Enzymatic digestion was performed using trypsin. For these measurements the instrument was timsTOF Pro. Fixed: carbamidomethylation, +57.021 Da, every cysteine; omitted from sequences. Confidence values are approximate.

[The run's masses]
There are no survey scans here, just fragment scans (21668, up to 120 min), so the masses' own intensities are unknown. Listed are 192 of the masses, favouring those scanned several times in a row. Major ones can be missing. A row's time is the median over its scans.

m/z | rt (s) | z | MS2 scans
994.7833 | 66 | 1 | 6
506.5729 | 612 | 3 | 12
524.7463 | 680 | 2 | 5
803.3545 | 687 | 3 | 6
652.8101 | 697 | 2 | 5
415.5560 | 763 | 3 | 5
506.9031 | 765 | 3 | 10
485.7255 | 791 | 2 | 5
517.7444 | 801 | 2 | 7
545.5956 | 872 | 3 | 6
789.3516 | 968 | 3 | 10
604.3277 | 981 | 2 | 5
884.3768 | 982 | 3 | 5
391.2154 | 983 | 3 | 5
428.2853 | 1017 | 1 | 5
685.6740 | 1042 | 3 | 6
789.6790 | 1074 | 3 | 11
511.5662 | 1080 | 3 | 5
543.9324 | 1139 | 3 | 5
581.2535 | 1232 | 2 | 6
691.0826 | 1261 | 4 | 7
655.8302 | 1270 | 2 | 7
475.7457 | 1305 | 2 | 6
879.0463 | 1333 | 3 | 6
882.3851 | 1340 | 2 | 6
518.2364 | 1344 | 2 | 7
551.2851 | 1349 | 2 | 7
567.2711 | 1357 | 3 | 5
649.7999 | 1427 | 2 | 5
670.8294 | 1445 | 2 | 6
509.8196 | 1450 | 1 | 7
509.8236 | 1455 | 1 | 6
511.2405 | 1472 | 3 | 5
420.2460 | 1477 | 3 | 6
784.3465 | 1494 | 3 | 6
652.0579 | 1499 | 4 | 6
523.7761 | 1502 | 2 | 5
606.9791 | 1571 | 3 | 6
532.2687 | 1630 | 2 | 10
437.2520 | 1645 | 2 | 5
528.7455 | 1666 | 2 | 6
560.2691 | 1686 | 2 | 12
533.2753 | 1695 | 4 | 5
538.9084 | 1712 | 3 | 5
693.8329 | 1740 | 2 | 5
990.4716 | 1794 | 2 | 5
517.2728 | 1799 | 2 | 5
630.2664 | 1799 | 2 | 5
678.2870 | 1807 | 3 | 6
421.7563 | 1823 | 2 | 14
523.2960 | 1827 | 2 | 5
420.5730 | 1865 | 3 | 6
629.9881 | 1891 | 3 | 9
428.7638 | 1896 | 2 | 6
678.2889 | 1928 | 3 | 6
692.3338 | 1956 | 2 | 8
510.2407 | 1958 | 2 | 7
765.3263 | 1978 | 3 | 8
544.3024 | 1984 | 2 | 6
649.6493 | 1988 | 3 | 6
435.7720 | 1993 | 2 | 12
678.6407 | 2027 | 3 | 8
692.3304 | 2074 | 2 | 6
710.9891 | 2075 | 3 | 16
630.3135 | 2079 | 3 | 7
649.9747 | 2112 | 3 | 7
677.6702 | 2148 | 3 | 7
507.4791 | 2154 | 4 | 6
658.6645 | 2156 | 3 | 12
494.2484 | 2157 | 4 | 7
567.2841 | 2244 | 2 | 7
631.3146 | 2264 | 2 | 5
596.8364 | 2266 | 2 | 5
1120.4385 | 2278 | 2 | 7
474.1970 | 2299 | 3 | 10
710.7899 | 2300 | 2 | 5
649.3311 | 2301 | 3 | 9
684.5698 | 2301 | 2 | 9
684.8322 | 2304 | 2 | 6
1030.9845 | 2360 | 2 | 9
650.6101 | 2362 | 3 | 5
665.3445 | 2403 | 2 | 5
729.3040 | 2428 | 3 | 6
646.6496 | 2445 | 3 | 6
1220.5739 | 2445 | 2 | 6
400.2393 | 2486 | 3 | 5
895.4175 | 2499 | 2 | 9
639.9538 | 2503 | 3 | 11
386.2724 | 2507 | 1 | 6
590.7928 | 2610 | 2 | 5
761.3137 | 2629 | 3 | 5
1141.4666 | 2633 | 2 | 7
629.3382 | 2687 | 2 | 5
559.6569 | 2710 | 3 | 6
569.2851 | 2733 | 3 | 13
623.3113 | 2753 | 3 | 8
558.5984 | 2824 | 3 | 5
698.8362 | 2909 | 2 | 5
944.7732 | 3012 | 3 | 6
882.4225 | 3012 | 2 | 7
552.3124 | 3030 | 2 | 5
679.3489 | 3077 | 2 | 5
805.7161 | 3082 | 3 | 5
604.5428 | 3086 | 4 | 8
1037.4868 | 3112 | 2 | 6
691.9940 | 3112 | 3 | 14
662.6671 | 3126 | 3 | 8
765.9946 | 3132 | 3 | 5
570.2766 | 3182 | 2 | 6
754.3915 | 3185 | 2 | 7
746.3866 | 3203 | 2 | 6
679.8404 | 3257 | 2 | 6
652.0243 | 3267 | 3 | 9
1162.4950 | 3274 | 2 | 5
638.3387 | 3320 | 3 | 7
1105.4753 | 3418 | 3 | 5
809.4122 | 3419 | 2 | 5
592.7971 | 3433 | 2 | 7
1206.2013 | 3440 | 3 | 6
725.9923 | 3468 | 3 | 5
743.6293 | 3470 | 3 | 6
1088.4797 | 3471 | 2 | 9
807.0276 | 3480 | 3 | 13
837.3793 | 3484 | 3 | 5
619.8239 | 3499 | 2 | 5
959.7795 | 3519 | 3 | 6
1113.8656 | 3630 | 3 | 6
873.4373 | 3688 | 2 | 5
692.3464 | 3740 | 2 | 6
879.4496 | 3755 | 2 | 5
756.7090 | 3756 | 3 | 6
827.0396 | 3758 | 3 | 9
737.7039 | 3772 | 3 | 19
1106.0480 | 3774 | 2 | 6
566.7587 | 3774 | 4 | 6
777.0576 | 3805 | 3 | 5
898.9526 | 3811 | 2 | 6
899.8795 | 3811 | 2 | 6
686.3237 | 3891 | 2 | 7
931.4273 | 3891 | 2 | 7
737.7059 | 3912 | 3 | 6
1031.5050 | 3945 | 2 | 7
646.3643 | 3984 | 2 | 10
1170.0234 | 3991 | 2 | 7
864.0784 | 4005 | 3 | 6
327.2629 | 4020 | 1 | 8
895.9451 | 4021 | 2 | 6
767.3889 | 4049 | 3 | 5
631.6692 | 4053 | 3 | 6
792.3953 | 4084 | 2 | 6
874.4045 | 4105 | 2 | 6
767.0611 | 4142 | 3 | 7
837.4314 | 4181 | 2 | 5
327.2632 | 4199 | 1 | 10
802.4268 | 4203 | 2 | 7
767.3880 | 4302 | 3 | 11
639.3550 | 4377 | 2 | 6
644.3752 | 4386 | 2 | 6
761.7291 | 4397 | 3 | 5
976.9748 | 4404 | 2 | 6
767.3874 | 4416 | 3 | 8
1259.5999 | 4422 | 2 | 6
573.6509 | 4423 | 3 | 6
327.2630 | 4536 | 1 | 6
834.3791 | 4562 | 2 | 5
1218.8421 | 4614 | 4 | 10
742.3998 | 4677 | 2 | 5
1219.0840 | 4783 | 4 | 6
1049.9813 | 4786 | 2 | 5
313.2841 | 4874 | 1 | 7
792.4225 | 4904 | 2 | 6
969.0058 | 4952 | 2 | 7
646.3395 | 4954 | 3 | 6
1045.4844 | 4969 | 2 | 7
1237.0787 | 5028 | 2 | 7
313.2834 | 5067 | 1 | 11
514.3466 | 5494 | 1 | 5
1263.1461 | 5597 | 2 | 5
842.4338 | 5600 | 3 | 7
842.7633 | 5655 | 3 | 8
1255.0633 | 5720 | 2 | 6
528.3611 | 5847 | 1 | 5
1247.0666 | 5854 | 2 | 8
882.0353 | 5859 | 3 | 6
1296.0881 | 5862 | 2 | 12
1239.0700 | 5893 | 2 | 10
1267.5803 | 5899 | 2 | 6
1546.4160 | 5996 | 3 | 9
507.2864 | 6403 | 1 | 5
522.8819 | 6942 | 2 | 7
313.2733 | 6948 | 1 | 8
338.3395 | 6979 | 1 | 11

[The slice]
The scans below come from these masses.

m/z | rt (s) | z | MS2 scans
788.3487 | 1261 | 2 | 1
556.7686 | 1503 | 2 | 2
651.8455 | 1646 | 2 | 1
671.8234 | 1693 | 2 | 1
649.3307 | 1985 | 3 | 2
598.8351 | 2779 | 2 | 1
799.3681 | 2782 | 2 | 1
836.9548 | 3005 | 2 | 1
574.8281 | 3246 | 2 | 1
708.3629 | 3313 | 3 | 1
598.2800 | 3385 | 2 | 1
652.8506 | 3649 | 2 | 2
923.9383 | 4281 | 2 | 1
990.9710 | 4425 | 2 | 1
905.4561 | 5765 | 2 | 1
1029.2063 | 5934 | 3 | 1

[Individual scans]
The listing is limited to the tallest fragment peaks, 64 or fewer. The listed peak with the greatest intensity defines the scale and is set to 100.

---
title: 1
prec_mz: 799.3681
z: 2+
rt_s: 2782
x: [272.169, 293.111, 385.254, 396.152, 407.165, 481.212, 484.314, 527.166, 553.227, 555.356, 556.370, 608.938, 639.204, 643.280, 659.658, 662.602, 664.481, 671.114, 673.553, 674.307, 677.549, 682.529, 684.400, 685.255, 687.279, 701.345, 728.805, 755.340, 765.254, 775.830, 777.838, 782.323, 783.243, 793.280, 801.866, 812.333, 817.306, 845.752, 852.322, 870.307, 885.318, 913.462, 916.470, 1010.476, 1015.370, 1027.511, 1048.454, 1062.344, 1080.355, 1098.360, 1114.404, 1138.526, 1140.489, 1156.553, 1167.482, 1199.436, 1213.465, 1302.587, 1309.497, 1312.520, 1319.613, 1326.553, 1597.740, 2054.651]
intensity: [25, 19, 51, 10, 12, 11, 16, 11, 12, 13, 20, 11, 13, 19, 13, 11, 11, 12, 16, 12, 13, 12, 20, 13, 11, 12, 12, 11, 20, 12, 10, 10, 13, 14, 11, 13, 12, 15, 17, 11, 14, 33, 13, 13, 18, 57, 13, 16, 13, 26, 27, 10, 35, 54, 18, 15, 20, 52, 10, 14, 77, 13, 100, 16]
Labelled peaks:
272.169 y2
385.254 y3
484.314 y4
555.356 y5
684.400 y6
913.462 y8
1027.511 y9
1156.553 y10
1319.613 y11
685.255 b5
1114.404 b9
1213.465 b10
1326.553 b11
1010.476 y9-NH3
1138.526 y10-H2O
1302.587 y11-NH3
783.243 b6-NH3
1309.497 b11-NH3
ID: DYYENDNEAVLPR
Probability: 0.90

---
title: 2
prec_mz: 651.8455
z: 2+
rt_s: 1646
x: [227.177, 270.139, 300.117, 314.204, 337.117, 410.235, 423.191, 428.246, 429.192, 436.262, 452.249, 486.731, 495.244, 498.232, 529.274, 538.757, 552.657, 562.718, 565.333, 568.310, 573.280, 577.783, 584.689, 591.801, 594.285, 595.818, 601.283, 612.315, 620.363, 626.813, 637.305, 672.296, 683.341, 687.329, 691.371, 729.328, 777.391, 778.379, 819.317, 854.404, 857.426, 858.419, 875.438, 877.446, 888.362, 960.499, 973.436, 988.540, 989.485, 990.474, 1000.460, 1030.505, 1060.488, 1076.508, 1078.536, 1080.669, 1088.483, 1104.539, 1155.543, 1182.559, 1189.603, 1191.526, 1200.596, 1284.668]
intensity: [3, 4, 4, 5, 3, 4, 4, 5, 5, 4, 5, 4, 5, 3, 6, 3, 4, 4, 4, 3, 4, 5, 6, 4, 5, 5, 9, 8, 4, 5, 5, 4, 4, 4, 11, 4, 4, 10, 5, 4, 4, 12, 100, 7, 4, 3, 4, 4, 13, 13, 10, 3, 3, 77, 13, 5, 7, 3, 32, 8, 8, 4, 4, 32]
Labelled peaks:
691.371 y6
778.379 y7
875.438 y8
989.485 y9
495.244 y9++
1076.508 y10
538.757 y10++
1189.603 y11
227.177 b2
314.204 b3
428.246 b4
857.426 y8-H2O
858.419 y8-NH3
486.731 y9-NH3++
410.235 b4-H2O
ID: ILSNPSLSSEQK
Probability: 0.99

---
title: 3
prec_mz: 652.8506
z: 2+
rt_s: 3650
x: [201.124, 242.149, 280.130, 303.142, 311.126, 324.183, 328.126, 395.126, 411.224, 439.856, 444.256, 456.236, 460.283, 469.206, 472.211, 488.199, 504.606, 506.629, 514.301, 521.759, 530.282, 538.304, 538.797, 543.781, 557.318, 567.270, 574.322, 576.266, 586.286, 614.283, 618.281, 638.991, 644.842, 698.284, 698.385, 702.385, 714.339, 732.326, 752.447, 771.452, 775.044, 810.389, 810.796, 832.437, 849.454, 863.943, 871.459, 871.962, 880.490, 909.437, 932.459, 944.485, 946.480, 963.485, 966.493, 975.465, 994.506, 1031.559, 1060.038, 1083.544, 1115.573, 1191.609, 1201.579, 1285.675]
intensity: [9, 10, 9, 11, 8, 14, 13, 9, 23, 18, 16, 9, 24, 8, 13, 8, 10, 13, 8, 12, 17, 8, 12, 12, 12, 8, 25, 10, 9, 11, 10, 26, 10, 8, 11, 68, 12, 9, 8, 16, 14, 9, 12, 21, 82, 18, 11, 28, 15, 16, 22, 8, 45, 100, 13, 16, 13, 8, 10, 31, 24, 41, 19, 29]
Labelled peaks:
460.283 y4
574.322 y5
702.385 y6
849.454 y7
963.485 y8
538.797 y9++
1191.609 y10
456.236 b4
944.485 b8
832.437 y7-NH3
946.480 y8-NH3
530.282 y9-NH3++
586.286 b5-NH3
714.339 b6-NH3
201.124 a2
ID: IDLNFQNVSVR
Probability: 0.99

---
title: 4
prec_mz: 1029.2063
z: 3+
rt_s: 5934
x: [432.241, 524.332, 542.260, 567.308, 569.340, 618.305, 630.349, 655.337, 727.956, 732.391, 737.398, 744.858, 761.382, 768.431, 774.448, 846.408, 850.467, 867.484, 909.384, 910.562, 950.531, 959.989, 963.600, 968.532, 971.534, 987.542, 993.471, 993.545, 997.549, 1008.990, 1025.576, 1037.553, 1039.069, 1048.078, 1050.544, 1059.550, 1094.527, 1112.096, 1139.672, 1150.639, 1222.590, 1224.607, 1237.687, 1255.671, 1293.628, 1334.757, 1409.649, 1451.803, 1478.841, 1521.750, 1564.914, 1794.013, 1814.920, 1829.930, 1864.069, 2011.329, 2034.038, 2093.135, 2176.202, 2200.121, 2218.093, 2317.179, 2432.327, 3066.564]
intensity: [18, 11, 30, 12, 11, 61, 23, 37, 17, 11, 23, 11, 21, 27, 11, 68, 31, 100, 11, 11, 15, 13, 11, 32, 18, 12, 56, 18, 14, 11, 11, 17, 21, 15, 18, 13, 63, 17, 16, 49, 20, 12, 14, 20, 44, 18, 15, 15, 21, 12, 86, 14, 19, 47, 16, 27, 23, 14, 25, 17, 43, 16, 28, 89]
Labelled peaks:
432.241 y4
618.305 y6
846.408 y8
993.471 y9
1094.527 y10
1222.590 y11
1293.628 y12
1521.750 y14
761.382 y14++
1059.550 y20++
542.260 b5
655.337 b6
768.431 b7
867.484 b8
968.532 b9
1255.671 b12
1451.803 b14
1564.914 b15
1864.069 b18
2093.135 b20
1050.544 y20-H2O++
850.467 b8-NH3
950.531 b9-H2O
1037.553 b10-H2O
1150.639 b11-H2O
1237.687 b12-H2O
1334.757 b13-H2O
ID: LANDQLLVTSLSPVIIDAQTFDLGEGVEK
Probability: 0.99

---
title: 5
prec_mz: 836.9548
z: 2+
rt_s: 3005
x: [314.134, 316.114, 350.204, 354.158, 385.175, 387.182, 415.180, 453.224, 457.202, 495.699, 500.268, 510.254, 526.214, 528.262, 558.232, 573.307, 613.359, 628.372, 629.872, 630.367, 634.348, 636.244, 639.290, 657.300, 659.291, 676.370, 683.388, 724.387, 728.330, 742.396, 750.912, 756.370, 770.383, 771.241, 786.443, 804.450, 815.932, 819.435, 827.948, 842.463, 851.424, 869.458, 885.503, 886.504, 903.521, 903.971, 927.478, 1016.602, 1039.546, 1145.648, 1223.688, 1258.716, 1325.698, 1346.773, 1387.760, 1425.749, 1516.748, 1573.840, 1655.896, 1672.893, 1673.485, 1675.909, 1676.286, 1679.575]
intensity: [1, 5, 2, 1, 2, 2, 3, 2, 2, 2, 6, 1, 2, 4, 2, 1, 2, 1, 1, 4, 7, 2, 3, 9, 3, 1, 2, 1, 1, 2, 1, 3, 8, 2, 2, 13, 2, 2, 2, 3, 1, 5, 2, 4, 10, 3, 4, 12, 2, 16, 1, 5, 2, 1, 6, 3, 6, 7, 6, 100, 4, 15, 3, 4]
Labelled peaks:
634.348 y5
804.450 y7
903.521 y8
1016.602 y9
1145.648 y10
1258.716 y11
629.872 y11++
1387.760 y12
1573.840 y14
415.180 b4
528.262 b5
657.300 b6
770.383 b7
869.458 b8
1039.546 b10
1425.749 b13
786.443 y7-H2O
885.503 y8-H2O
886.504 y8-NH3
510.254 b5-H2O
639.290 b6-H2O
387.182 a4
500.268 a5
742.396 a7
827.948 precursor-H2O++
1672.893 precursor
316.114 internal GEE
ID: VGEEIEIVGIRETTK
Probability: 0.99

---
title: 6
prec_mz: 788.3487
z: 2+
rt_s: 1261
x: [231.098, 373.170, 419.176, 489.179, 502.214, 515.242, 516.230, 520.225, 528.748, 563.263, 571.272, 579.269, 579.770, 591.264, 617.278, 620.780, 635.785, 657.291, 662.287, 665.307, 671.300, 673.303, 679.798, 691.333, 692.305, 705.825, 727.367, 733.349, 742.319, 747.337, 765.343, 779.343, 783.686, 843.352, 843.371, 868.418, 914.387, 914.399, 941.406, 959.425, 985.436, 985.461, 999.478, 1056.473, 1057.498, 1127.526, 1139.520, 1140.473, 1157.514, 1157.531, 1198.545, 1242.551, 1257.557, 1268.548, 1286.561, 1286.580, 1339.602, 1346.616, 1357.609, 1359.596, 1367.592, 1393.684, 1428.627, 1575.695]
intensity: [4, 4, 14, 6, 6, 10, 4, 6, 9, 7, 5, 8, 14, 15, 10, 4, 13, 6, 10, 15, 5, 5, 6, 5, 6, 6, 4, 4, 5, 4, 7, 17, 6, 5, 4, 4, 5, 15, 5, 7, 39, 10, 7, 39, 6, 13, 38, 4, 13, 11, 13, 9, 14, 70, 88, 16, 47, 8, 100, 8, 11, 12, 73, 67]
Labelled peaks:
419.176 y4
520.225 y5
591.264 y6
662.287 y7
733.349 y8
959.425 y10
673.303 y13++
231.098 b2
489.179 b4
617.278 b5
843.371 b7
914.399 b8
985.436 b9
1056.473 b10
528.748 b10++
1157.531 b11
579.269 b11++
1286.580 b12
1357.609 b13
1428.627 b14
502.214 y5-H2O
941.406 y10-H2O
1198.545 y12-H2O
1139.520 b11-H2O
1268.548 b12-H2O
1339.602 b13-H2O
705.825 b14-H2O++
779.343 precursor-H2O++
1575.695 precursor
373.170 internal AATE
516.230 internal EEEK
ID: TEEEKPEAAATEAAE
Probability: 0.99

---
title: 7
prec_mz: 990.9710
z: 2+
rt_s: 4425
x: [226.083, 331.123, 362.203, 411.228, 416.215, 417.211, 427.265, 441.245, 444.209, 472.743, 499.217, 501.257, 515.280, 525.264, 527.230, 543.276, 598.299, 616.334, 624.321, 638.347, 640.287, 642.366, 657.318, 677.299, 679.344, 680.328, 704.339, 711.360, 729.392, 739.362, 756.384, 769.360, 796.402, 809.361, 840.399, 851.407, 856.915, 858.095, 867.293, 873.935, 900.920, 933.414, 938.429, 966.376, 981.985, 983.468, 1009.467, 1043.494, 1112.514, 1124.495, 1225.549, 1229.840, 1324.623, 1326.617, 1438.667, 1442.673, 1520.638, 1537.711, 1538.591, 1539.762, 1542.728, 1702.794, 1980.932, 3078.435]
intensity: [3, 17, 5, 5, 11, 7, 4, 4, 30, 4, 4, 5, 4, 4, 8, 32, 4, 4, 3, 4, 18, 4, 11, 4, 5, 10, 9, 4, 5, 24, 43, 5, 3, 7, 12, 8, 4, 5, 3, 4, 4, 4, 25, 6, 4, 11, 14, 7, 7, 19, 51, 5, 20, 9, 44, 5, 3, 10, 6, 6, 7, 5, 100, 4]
Labelled peaks:
704.339 y6
851.407 y7
938.429 y8
1009.467 y9
1124.495 y10
1225.549 y11
1324.623 y12
1438.667 y13
1537.711 y14
769.360 y14++
331.123 b3
444.209 b4
543.276 b5
657.318 b6
756.384 b7
1043.494 b10
873.935 y16-H2O++
525.264 b5-H2O
640.287 b6-NH3
739.362 b7-NH3
840.399 b8-NH3
1112.514 b11-H2O
515.280 a5
981.985 precursor-H2O++
1980.932 precursor
441.245 internal NIVN
ID: SENIVNVTDASFDDDVLK
Probability: 0.99

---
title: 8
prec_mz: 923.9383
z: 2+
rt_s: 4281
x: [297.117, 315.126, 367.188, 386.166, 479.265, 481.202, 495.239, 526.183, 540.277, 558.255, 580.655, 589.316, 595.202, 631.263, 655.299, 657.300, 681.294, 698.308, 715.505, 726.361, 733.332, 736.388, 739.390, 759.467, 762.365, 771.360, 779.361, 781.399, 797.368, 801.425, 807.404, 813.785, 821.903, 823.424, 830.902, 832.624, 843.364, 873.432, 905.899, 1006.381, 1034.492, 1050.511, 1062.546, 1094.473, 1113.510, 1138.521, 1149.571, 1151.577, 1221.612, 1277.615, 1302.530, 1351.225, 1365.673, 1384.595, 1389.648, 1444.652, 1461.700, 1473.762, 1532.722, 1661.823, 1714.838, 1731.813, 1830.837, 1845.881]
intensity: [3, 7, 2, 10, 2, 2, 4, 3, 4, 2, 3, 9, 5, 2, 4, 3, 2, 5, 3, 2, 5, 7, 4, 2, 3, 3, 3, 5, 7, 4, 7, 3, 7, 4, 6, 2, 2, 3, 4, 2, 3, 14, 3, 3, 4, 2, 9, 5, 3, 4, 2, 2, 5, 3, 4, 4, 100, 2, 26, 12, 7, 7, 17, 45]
Labelled peaks:
589.316 y5
736.388 y6
807.404 y7
1050.511 y9
1149.571 y10
1277.615 y11
1461.700 y13
1532.722 y14
830.902 y15++
1731.813 y16
315.126 b3
386.166 b4
698.308 b7
797.368 b8
821.903 y15-H2O++
1714.838 y16-NH3
297.117 b3-H2O
681.294 b7-NH3
779.361 b8-H2O
1094.473 b11-NH3
540.277 internal PSQVQ
655.299 internal PSQVQD
ID: DAQAPSQVQDAFDDVIK
Probability: 0.99

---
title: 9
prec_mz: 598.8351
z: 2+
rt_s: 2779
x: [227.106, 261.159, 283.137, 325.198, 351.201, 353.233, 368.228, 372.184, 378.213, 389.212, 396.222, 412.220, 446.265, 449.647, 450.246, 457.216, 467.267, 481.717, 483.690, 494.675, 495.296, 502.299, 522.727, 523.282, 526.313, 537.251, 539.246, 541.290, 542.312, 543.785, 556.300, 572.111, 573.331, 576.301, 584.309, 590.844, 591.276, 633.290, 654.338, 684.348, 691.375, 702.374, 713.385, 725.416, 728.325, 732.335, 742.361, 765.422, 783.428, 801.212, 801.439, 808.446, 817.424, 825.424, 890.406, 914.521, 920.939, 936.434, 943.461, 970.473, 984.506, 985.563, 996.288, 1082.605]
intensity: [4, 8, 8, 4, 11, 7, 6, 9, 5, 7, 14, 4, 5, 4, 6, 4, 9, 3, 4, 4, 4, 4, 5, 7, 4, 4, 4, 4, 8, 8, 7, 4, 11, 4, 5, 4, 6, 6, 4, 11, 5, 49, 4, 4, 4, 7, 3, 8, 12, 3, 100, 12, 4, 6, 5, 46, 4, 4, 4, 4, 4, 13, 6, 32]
Labelled peaks:
261.159 y2
389.212 y3
502.299 y4
573.331 y5
702.374 y6
801.439 y7
914.521 y8
985.563 y9
1082.605 y10
283.137 b4
396.222 b5
495.296 b6
808.446 b9
372.184 y3-NH3
556.300 y5-NH3
783.428 y7-H2O
378.213 b5-H2O
368.228 a5
ID: GGPAIVEALQNK
Probability: 0.99

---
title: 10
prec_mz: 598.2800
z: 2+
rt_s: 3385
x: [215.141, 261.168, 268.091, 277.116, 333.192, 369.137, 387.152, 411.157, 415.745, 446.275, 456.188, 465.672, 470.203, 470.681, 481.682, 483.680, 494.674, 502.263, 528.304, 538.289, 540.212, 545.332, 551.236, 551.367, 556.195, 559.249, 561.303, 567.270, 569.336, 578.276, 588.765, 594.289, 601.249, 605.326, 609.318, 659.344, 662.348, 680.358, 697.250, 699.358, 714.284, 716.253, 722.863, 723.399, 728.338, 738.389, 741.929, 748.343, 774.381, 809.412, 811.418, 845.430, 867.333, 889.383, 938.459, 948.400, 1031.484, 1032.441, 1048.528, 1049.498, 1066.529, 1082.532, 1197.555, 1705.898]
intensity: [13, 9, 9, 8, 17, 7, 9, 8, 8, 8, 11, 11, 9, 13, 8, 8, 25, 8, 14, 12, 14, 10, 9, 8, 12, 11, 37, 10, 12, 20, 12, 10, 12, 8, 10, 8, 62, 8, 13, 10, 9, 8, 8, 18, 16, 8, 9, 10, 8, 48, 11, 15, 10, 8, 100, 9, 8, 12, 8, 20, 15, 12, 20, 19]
Labelled peaks:
333.192 y2
446.275 y3
561.303 y4
662.348 y5
809.412 y6
938.459 y7
1066.529 y8
387.152 b3
1049.498 y8-NH3
369.137 b3-H2O
1032.441 b8-NH3
ID: EQEFTDIWK
Probability: 0.99

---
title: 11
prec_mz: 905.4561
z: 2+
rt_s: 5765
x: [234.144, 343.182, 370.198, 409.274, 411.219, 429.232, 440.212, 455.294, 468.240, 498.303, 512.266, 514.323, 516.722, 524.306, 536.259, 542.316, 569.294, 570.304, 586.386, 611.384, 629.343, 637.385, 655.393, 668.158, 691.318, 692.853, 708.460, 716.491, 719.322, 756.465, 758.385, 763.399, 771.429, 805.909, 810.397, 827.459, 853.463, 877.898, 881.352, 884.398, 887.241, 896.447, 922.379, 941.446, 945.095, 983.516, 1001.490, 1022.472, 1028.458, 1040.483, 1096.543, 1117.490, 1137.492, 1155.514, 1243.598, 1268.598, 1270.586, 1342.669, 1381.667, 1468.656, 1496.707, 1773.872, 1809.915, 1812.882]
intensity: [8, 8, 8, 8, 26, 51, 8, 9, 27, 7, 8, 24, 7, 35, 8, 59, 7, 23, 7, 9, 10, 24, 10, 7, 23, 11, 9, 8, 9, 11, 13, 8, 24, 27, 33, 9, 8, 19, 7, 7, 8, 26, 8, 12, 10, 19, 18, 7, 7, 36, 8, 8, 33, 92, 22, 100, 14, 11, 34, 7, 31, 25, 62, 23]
Labelled peaks:
234.144 y2
468.240 y4
810.397 y7
1040.483 y9
1155.514 y10
1268.598 y11
1381.667 y12
1496.707 y13
429.232 b4
542.316 b5
655.393 b6
1243.598 b11
1342.669 b12
1022.472 y9-H2O
1137.492 y10-H2O
411.219 b4-H2O
524.306 b5-H2O
637.385 b6-H2O
853.463 b8-H2O
1096.543 b10-H2O
514.323 a5
896.447 precursor-H2O++
1809.915 precursor
ID: SLLDLLDTENEVFSSK
Probability: 0.99

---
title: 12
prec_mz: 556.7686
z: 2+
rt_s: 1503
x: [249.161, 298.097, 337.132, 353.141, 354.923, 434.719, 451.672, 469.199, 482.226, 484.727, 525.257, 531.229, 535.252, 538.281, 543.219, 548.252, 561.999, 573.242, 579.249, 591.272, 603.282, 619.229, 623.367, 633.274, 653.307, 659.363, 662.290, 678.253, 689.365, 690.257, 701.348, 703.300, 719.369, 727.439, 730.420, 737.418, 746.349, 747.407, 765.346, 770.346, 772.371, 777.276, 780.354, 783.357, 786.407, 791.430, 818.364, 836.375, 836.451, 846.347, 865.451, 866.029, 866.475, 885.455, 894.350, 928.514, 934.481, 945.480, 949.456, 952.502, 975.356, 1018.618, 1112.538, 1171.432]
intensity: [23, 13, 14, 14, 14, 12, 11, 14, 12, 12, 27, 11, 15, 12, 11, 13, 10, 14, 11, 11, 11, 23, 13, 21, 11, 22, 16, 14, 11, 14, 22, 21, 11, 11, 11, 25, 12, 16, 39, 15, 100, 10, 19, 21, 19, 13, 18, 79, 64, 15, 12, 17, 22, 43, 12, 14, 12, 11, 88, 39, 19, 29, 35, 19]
Labelled peaks:
765.346 y6
836.375 y7
949.456 y8
591.272 b5
701.348 y6-CH4SO
818.364 y7-H2O
249.161 a2
548.252 precursor-NH3++
ID: YLANEM[Oxidation]DLK
Probability: 0.95

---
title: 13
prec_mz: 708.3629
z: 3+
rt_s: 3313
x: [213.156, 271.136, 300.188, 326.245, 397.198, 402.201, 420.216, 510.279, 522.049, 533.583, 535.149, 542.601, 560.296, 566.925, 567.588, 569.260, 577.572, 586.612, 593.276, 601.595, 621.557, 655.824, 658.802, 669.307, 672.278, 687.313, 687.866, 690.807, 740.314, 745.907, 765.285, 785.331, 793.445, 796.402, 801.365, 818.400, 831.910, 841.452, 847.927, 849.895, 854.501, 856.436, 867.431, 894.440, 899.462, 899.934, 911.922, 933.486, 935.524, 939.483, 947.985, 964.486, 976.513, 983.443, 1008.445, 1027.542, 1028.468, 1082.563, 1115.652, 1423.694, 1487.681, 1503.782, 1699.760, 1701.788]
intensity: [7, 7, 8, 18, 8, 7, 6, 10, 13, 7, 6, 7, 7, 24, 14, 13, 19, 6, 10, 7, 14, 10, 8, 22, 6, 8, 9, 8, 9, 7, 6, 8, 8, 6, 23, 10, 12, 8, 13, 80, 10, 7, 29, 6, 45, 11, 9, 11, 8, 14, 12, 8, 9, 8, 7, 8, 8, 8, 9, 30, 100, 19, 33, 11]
Labelled peaks:
899.462 y7
1487.681 y12
801.365 y13++
849.895 y14++
213.156 b2
326.245 b3
687.313 y11-NH3++
976.513 b9-H2O
ID: IVIVPNPNM[Oxidation]ETPHYEVVR
Probability: 0.90

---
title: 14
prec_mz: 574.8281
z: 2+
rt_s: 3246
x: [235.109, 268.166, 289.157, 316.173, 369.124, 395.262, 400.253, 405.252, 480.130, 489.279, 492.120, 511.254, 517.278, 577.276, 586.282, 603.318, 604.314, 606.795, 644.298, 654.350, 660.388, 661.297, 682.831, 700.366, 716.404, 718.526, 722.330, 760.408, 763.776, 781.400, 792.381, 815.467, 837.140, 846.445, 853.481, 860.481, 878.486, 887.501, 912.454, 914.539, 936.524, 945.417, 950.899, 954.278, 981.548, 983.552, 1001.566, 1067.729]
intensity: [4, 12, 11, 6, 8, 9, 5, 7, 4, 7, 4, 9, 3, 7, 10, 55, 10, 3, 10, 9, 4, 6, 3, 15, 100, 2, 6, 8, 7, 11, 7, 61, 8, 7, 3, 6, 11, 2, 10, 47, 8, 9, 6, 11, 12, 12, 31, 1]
Labelled peaks:
289.157 y2
489.279 y4
603.318 y5
716.404 y6
815.467 y7
914.539 y8
1001.566 y9
235.109 b2
860.481 b8
983.552 y9-H2O
ID: FSVVLNSLNR
Probability: 0.99

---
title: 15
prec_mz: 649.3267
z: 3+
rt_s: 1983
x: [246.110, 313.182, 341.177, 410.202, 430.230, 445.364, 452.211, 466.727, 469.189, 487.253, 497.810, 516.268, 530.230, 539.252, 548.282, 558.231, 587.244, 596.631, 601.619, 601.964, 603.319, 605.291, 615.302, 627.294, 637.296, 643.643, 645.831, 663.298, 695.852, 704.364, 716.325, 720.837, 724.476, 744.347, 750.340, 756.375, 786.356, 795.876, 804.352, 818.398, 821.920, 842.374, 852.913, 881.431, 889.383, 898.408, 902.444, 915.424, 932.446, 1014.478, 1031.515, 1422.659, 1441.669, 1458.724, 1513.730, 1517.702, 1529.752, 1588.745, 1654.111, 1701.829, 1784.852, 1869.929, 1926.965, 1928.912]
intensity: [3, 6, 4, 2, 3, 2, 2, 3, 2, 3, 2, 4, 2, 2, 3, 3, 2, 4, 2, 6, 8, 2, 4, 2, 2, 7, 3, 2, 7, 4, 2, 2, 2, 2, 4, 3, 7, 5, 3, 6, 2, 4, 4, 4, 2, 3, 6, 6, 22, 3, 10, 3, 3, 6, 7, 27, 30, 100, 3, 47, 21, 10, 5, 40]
Labelled peaks: none
ID: not identified

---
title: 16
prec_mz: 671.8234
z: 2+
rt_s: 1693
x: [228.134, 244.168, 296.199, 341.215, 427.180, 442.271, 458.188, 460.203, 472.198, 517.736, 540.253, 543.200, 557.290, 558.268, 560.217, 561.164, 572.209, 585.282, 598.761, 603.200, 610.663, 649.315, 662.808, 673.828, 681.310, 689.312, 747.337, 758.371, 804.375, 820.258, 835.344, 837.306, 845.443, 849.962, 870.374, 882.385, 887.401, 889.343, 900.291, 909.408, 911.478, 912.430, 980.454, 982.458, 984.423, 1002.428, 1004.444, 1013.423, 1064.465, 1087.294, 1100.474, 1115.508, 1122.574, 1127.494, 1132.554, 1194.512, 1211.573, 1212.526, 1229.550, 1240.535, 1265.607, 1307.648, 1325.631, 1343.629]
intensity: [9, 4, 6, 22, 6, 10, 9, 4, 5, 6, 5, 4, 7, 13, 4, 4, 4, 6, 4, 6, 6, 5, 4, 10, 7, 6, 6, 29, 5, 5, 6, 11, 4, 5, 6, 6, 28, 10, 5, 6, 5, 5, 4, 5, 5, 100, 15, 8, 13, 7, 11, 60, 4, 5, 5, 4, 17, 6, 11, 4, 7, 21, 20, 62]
Labelled peaks:
244.168 y2
442.271 y4
557.290 y5
758.371 y7
887.401 y8
1115.508 y10
558.268 y10++
1229.550 y11
228.134 b2
341.215 b3
585.282 b5
1002.428 b9
540.253 y5-NH3
870.374 y8-NH3
1211.573 y11-H2O
1212.526 y11-NH3
681.310 b6-H2O
984.423 b9-H2O
662.808 precursor-H2O++
472.198 internal NIDE
ID: LNIDENSDTPPK
Probability: 0.99

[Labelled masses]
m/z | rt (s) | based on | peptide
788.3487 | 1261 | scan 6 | TEEEKPEAAATEAAE
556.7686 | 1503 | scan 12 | YLANEM[Oxidation]DLK
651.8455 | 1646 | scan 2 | ILSNPSLSSEQK
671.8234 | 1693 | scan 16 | LNIDENSDTPPK
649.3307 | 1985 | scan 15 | no label
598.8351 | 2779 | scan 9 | GGPAIVEALQNK
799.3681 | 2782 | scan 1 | DYYENDNEAVLPR
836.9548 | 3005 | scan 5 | VGEEIEIVGIRETTK
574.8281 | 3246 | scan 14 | FSVVLNSLNR
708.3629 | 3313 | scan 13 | IVIVPNPNM[Oxidation]ETPHYEVVR
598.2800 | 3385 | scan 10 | EQEFTDIWK
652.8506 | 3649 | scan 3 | IDLNFQNVSVR
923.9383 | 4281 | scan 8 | DAQAPSQVQDAFDDVIK
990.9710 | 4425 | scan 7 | SENIVNVTDASFDDDVLK
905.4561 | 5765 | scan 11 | SLLDLLDTENEVFSSK
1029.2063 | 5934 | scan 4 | LANDQLLVTSLSPVIIDAQTFDLGEGVEK